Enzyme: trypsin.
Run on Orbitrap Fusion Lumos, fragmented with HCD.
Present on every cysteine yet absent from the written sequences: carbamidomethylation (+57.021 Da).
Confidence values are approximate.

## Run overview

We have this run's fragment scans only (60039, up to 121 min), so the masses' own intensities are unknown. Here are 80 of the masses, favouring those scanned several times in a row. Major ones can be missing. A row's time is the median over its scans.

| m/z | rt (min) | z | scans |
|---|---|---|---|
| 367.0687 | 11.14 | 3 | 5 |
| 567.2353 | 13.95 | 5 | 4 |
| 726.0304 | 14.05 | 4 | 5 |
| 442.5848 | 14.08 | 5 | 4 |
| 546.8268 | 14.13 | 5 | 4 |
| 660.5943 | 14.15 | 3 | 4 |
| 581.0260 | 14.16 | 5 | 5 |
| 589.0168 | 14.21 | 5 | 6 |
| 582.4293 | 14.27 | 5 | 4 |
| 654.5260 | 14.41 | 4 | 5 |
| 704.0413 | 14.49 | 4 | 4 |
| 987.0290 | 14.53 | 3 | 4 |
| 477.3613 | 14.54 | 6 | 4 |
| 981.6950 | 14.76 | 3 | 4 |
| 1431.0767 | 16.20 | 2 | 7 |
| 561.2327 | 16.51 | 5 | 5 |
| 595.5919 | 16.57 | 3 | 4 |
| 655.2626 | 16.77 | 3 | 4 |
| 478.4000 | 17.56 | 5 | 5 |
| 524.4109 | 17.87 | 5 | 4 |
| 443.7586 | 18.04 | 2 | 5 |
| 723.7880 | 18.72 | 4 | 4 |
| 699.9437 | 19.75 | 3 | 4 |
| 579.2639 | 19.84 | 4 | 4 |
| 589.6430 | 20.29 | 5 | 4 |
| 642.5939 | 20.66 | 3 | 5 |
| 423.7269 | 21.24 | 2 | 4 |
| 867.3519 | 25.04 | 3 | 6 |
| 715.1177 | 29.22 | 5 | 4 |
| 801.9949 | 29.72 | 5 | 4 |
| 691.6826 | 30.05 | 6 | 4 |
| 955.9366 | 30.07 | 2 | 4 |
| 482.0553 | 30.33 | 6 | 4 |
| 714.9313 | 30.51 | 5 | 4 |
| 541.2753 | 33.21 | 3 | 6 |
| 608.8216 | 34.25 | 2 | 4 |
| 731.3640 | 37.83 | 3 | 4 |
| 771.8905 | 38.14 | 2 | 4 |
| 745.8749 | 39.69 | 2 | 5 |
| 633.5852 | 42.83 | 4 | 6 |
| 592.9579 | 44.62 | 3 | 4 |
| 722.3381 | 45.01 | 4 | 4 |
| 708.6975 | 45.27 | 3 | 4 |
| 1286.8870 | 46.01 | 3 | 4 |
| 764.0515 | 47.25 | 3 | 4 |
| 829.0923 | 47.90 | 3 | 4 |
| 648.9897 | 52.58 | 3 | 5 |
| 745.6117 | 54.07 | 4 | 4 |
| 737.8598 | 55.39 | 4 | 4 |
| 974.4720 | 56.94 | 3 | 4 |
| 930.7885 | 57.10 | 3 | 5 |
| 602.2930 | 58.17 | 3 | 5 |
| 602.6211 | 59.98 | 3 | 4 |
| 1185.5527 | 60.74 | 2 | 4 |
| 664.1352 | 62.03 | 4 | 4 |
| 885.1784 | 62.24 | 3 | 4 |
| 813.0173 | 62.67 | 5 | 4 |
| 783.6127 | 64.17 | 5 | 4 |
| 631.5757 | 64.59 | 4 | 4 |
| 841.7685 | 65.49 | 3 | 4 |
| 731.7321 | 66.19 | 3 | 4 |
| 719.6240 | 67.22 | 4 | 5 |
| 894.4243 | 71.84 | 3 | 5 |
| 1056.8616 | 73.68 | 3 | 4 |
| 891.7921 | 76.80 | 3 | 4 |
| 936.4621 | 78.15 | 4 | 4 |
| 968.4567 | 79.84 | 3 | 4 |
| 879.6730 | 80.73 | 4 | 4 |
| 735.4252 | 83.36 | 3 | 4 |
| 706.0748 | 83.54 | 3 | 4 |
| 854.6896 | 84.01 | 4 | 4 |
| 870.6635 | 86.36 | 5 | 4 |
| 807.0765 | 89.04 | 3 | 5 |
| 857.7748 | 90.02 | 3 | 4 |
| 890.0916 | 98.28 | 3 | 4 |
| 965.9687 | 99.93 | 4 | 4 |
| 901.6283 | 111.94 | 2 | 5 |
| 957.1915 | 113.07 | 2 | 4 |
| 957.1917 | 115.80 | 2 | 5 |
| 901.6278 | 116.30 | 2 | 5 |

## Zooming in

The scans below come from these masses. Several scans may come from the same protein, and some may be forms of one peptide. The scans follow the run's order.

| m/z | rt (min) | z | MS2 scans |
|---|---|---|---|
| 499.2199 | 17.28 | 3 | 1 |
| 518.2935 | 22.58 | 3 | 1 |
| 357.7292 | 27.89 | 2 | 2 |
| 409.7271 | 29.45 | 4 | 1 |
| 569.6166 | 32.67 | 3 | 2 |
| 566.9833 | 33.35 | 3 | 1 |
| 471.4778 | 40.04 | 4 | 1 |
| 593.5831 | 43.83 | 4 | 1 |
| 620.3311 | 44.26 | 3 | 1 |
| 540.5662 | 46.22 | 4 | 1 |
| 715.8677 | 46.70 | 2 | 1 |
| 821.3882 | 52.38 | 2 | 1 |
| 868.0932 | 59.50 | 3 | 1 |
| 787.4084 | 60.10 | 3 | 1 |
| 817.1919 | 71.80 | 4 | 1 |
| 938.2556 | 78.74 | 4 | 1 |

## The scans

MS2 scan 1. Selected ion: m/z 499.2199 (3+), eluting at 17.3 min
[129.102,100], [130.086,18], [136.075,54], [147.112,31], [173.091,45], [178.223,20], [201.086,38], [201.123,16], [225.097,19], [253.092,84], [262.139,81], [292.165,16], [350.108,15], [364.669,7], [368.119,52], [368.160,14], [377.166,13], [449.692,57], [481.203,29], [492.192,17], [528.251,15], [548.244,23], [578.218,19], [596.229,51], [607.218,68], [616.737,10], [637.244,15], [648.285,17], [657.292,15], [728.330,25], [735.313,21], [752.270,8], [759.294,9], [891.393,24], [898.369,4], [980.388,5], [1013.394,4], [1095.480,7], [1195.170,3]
Peptide: AEAEGFYAEHSER
Confidence: 99%
Interpreted peaks: 136.08 -> Y immonium, 173.09 -> a2, 201.09 -> b2, 728.33 -> y6, 891.39 -> y7, 548.24 -> y9++, 648.29 -> y11++, 657.29 -> y5, 528.25 -> y4, 368.16 -> int. GFY, 1095.48 -> y9, 364.67 -> y6++

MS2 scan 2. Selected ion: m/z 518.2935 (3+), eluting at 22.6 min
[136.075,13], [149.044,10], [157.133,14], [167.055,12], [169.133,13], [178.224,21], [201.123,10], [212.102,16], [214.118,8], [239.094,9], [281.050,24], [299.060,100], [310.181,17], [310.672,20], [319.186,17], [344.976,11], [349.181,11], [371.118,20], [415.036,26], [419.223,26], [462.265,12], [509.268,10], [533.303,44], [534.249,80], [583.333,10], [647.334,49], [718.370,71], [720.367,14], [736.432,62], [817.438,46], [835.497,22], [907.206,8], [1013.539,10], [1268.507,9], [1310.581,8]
Peptide: VKPNTPVVAIDTNGK
Confidence: 90%
Interpreted peaks: 534.25 -> y5, 718.37 -> y7, 736.43 -> b7, 647.33 -> y6, 817.44 -> y8, 419.22 -> y4, 835.50 -> b8, 310.67 -> b6-NH3++, 310.18 -> b6-H2O++, 319.19 -> b6++, 212.10 -> int. PN, 509.27 -> int. PNTPV

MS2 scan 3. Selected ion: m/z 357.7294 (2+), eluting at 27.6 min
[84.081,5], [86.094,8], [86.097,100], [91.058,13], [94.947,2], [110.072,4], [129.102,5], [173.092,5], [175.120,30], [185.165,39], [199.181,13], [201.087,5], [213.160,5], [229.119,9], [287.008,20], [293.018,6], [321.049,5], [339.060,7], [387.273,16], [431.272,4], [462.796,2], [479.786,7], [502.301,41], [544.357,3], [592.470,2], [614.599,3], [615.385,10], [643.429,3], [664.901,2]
Peptide: not identified

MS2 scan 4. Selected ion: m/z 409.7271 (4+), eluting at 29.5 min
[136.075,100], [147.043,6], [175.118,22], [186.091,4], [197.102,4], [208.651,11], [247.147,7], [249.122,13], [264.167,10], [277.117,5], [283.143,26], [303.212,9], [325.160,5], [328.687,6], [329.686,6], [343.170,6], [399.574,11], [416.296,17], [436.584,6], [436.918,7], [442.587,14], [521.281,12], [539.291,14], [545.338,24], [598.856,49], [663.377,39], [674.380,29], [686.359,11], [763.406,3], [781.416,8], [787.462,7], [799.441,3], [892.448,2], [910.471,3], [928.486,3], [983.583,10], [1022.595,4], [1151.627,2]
Peptide: YFEGRPVIEELKR
Confidence: 99%
Interpreted peaks: 136.08 -> Y immonium, 598.86 -> y10++, 663.38 -> y11++, 674.38 -> y5, 283.14 -> a2, 545.34 -> y4, 175.12 -> y1, 416.30 -> y3, 442.59 -> y11+++, 249.12 -> int. FE-CO, 208.65 -> y3++, 399.57 -> y10+++, 983.58 -> y8, 264.17 -> y4-H2O++, 303.21 -> y2, 787.46 -> y6, 328.69 -> y5-H2O++, 343.17 -> int. EGR, 277.12 -> int. FE, 325.16 -> int. EGR-H2O

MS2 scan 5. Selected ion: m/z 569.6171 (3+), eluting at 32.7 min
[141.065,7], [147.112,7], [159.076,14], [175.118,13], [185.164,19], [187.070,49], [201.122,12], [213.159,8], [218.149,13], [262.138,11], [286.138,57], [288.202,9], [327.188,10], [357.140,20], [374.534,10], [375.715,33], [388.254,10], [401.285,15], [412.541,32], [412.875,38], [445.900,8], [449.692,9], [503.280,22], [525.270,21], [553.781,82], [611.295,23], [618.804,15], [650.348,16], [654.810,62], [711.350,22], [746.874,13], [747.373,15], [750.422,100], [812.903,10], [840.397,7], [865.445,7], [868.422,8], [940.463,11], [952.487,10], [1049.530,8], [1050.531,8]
Peptide: GEVISDGPSDPHDILR
Confidence: 99%
Interpreted peaks: 750.42 -> y6, 553.78 -> y10++, 654.81 -> y12++, 286.14 -> b3, 187.07 -> b2, 375.72 -> y6++, 611.30 -> y11++, 711.35 -> y13++, 525.27 -> y9++, 357.14 -> int. SDGP, 185.16 -> int. VI-CO, 401.29 -> y3, 159.08 -> a2, 175.12 -> y1, 201.12 -> int. IS, 327.19 -> y5++, 952.49 -> y8, 288.20 -> y2, 1050.53 -> y9 isotope, 213.16 -> int. VI, 1049.53 -> y9, 865.45 -> y7
Looks chimeric with: SRASLEKNPHDVASMFDAVAK/4 at m/z 569.04, with 147.11 -> y1, 218.15 -> y2, 388.25 -> y4, 503.28 -> y5, 650.35 -> y6, 868.42 -> y8

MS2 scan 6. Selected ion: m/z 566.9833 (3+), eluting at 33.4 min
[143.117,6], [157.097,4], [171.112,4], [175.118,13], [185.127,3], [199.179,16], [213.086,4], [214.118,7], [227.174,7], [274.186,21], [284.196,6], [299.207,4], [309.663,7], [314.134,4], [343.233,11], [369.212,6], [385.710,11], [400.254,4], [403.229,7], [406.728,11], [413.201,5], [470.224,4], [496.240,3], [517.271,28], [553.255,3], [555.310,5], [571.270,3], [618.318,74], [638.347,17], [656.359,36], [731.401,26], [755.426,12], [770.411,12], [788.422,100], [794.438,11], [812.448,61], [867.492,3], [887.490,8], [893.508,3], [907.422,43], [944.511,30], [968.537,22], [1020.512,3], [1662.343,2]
Peptide: KITPDTVGVGLTNEVR
Confidence: 99%
Interpreted peaks: 788.42 -> y7, 618.32 -> y5, 812.45 -> b8, 656.36 -> b6, 944.51 -> y9, 517.27 -> y4, 731.40 -> y6, 968.54 -> b10, 274.19 -> y2, 638.35 -> b6-H2O, 175.12 -> y1, 755.43 -> b7, 770.41 -> y7-H2O, 343.23 -> b3, 406.73 -> b8++, 794.44 -> b8-H2O, 385.71 -> y7-H2O++, 887.49 -> y8, 214.12 -> int. GVG, 309.66 -> y5++, 403.23 -> y3, 369.21 -> b7-H2O++, 143.12 -> int. GL-CO, 555.31 -> b5, 413.20 -> int. PDTV, 314.13 -> int. TPD, 213.09 -> int. PD, 470.22 -> int. PDTVG, 171.11 -> int. GL, 157.10 -> int. VG, 893.51 -> b9-H2O

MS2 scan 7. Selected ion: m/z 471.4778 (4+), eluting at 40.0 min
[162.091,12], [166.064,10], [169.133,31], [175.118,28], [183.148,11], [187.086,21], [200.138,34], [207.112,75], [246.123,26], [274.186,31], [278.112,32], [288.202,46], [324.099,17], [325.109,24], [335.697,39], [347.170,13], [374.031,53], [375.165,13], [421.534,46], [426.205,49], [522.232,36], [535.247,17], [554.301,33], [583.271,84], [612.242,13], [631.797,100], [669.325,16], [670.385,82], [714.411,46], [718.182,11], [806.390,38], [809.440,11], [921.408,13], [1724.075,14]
Peptide: GGYFPVPPFDHDHEIR
Confidence: 99%
Interpreted peaks: 631.80 -> y10++, 583.27 -> y9++, 288.20 -> y2, 421.53 -> y10+++, 806.39 -> y6, 522.23 -> b5, 554.30 -> y4, 278.11 -> b3, 175.12 -> y1, 669.33 -> y5, 612.24 -> int. PFDHD, 921.41 -> y7

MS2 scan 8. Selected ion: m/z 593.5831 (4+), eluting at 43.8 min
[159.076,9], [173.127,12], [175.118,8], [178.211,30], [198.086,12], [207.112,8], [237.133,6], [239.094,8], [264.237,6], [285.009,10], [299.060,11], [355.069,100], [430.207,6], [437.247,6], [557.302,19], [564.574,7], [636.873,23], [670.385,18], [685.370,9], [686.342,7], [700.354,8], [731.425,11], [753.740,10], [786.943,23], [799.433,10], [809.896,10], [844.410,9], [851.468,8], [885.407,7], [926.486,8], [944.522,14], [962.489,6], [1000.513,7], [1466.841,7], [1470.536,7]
Peptide: IGRTEIEGSGVLSKEDIVEVLK
Confidence: 90%
Interpreted peaks: 786.94 -> y15++, 636.87 -> y11++, 557.30 -> b5, 670.39 -> b6, 944.52 -> y8, 799.43 -> b7, 851.47 -> y16++, 1000.51 -> b10

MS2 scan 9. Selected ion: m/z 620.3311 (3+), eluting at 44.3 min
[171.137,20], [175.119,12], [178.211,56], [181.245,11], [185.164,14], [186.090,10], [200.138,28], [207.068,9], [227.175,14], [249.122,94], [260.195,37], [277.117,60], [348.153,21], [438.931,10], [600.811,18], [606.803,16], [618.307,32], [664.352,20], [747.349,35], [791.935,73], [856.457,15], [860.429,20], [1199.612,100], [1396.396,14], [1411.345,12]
Peptide: FEALAKPELLEGDADLK
Confidence: 99%
Interpreted peaks: 1199.61 -> y11, 249.12 -> a2, 791.94 -> y15++, 277.12 -> b2, 260.20 -> y2, 747.35 -> y7, 618.31 -> y6, 200.14 -> int. AK, 348.15 -> b3, 860.43 -> y8, 664.35 -> y12++, 856.46 -> y16++, 227.18 -> int. LL

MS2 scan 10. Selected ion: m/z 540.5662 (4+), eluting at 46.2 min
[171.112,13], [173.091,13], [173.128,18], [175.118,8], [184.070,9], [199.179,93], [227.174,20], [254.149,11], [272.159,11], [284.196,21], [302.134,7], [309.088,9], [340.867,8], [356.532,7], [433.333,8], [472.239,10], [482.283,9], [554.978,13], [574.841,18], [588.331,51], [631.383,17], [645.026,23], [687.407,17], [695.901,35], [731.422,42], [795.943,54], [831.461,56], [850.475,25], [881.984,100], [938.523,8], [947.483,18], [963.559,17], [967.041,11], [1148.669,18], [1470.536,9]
Peptide: ILGITAEAEIGKIYVGKVER
Confidence: 99%
Interpreted peaks: 881.98 -> y16++, 199.18 -> a2, 831.46 -> y15++, 795.94 -> y14++, 588.33 -> y16+++, 731.42 -> y13++, 695.90 -> y12++, 850.48 -> y7, 645.03 -> y18+++, 284.20 -> b3, 227.17 -> b2, 1148.67 -> y10, 574.84 -> y10++, 963.56 -> y8, 687.41 -> y6, 631.38 -> y11++, 171.11 -> int. LG, 173.09 -> int. TA, 272.16 -> int. GIT, 254.15 -> int. GIT-H2O, 967.04 -> y18++, 482.28 -> y8++, 938.52 -> y17++, 175.12 -> y1, 302.13 -> int. TAE

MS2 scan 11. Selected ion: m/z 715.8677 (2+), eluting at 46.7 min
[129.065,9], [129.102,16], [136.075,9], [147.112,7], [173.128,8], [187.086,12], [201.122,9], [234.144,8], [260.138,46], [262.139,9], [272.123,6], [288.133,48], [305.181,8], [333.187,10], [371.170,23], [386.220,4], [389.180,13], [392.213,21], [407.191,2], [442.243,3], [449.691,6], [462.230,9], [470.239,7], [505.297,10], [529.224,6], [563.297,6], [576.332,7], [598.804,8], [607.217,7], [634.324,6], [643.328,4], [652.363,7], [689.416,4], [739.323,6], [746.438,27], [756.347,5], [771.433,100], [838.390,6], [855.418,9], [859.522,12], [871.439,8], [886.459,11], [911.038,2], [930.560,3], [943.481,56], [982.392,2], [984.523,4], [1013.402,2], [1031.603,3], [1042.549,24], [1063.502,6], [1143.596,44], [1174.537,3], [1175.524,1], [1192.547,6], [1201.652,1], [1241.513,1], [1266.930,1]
Peptide: DPNIGCVVLTGSAK
Confidence: 90%
Interpreted peaks: 129.10 -> y1-H2O, 201.12 -> y2-NH3, 305.18 -> y3, 147.11 -> y1, 576.33 -> y6
Looks chimeric with: KHIYTNGGIETALGLALSASK/3 at m/z 715.39, with 234.14 -> y2, 392.21 -> y4, 505.30 -> y5, 689.42 -> y7, 746.44 -> y8, 859.52 -> y9, 871.44 -> b8, 930.56 -> y10, 984.52 -> b9, 1031.60 -> y11

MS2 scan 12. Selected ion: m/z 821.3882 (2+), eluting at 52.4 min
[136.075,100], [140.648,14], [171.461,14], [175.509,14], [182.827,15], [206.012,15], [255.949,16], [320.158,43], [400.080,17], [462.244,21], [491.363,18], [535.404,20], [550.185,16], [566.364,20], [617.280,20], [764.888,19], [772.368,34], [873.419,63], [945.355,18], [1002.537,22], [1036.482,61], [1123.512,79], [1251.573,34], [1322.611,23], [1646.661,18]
Peptide: VGYAQSYTYFTWR
Confidence: 99%
Interpreted peaks: 136.08 -> Y immonium, 1123.51 -> y8, 873.42 -> y6, 1036.48 -> y7, 320.16 -> b3, 772.37 -> y5, 1251.57 -> y9, 1322.61 -> y10, 462.24 -> y3, 617.28 -> y9-H2O++

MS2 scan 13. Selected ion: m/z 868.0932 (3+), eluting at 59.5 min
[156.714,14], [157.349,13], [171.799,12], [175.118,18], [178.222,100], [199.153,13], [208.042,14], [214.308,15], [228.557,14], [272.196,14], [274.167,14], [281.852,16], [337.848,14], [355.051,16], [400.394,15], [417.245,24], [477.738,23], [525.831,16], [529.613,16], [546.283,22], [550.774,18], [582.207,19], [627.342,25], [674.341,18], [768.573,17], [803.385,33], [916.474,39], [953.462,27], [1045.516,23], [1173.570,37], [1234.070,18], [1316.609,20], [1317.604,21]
Peptide: LRVEEPDNFTDIQEVE[+14.0157]QEIER
Confidence: 40%
Not ruled out: LRVEEPDNFTDIQE[+14.0157]VEQEIER (confidence 30%)
Positional isomers that this scan does not fully resolve.
Interpreted peaks (first sequence): 916.47 -> y7, 1173.57 -> y9, 953.46 -> b8, 627.34 -> b5, 417.25 -> y3, 1045.52 -> y8, 546.28 -> y4, 1317.60 -> b11 isotope, 1316.61 -> b11, 674.34 -> y5, 175.12 -> y1, 550.77 -> b9++

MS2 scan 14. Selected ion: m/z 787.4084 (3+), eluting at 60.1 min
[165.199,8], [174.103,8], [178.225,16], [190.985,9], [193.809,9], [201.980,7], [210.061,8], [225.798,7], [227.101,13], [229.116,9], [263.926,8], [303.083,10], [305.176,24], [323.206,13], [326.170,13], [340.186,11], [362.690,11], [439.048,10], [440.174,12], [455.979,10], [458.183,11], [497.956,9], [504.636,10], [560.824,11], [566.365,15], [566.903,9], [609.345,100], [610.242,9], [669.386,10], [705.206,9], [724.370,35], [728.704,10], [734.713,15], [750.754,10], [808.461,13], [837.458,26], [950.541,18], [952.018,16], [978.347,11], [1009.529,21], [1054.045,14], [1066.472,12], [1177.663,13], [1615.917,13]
Peptide: TGPSDSEAPIEVGGLLLDPISHR
Confidence: 90%
Interpreted peaks: 609.35 -> y5, 724.37 -> y6, 837.46 -> y7, 305.18 -> y5++, 1009.53 -> y19++, 950.54 -> y8, 952.02 -> y18++, 734.71 -> y21+++, 1615.92 -> y15, 326.17 -> int. LDP, 1177.66 -> y11, 808.46 -> y15++, 440.17 -> b5-H2O, 1066.47 -> b11-H2O, 362.69 -> y6++, 560.82 -> y10++, 458.18 -> b5, 340.19 -> int. PIE, 229.12 -> int. EV

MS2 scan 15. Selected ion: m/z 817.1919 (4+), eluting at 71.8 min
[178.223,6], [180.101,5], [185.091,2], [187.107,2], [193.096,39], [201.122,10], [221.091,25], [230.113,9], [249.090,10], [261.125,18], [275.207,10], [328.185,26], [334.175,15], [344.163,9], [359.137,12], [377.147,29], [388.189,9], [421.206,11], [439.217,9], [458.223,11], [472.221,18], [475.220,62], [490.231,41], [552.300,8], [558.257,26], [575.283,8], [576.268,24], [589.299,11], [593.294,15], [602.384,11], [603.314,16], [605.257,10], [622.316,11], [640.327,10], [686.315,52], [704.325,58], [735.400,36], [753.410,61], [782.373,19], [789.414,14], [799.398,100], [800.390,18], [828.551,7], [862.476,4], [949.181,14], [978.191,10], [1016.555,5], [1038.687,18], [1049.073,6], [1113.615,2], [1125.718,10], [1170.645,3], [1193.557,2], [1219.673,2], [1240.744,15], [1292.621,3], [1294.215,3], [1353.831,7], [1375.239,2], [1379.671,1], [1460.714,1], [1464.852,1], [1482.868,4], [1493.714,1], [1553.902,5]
Peptide: GYLSPYFVNKPDTM[+15.9949]VAELEGPLLLLVDKK
Confidence: 55%
Not ruled out: GYLSPYFVNKPDTMVAELEGP[+15.9949]LLLLVDKK (confidence 30%)
Positional isomers that this scan does not fully resolve.
Interpreted peaks (first sequence): 193.10 -> a2, 221.09 -> b2, 1038.69 -> y9, 334.18 -> b3, 949.18 -> y25+++, 421.21 -> b4, 602.38 -> y5, 978.19 -> y26+++, 275.21 -> y2, 828.55 -> y7, 1049.07 -> y19++, 862.48 -> y23+++, 1219.67 -> y22++, 187.11 -> y3-NH3++

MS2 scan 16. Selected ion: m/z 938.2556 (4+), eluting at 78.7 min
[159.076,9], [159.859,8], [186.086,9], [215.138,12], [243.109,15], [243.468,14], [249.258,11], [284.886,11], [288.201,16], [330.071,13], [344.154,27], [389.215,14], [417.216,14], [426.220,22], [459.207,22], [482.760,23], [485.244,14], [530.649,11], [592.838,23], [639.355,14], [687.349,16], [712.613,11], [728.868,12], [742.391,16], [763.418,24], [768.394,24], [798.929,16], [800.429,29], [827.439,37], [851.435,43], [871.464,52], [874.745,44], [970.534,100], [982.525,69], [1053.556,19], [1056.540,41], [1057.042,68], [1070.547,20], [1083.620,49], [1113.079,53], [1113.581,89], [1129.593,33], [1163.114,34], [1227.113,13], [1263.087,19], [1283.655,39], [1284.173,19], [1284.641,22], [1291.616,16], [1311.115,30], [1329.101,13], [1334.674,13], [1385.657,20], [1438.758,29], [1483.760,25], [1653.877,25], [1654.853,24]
Peptide: KAMLQDIAVLTGGQVISEEIGLSLETATLEHLGNAK
Confidence: 90%
Interpreted peaks: 970.53 -> b9, 1113.58 -> y21++ isotope, 982.53 -> y9, 1057.04 -> y20++ isotope, 1113.08 -> y21++, 871.46 -> b8, 1083.62 -> b10, 1056.54 -> y20++, 1283.66 -> y12, 827.44 -> y16++, 800.43 -> b7, 344.15 -> int. TGGQ, 1483.76 -> y14, 1653.88 -> y16, 768.39 -> y7, 763.42 -> b15++, 592.84 -> b11++, 482.76 -> y9-H2O++, 459.21 -> int. ISEE, 1053.56 -> y10, 687.35 -> b6, 742.39 -> y14++, 798.93 -> y15++, 243.11 -> int. GGQ, 389.22 -> y4, 639.36 -> y6, 215.14 -> int. LT, 186.09 -> int. GQ, 159.08 -> int. TG

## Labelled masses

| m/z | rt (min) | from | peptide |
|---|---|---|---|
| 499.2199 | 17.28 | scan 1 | AEAEGFYAEHSER |
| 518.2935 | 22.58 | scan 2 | VKPNTPVVAIDTNGK |
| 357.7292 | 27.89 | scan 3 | unknown |
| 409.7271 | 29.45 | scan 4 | YFEGRPVIEELKR |
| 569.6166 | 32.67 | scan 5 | GEVISDGPSDPHDILR |
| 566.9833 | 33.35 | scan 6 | KITPDTVGVGLTNEVR |
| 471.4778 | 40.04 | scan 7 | GGYFPVPPFDHDHEIR |
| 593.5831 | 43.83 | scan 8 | IGRTEIEGSGVLSKEDIVEVLK |
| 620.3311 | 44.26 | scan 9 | FEALAKPELLEGDADLK |
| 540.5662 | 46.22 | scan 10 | ILGITAEAEIGKIYVGKVER |
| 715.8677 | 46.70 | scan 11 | DPNIGCVVLTGSAK |
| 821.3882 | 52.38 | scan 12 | VGYAQSYTYFTWR |
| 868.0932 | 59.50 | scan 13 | LRVEEPDNFTDIQEVE[+14.0157]QEIER (only a guess) |
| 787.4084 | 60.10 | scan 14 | TGPSDSEAPIEVGGLLLDPISHR |
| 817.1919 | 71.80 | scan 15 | GYLSPYFVNKPDTM[+15.9949]VAELEGPLLLLVDKK (site uncertain) |
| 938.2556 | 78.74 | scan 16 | KAMLQDIAVLTGGQVISEEIGLSLETATLEHLGNAK |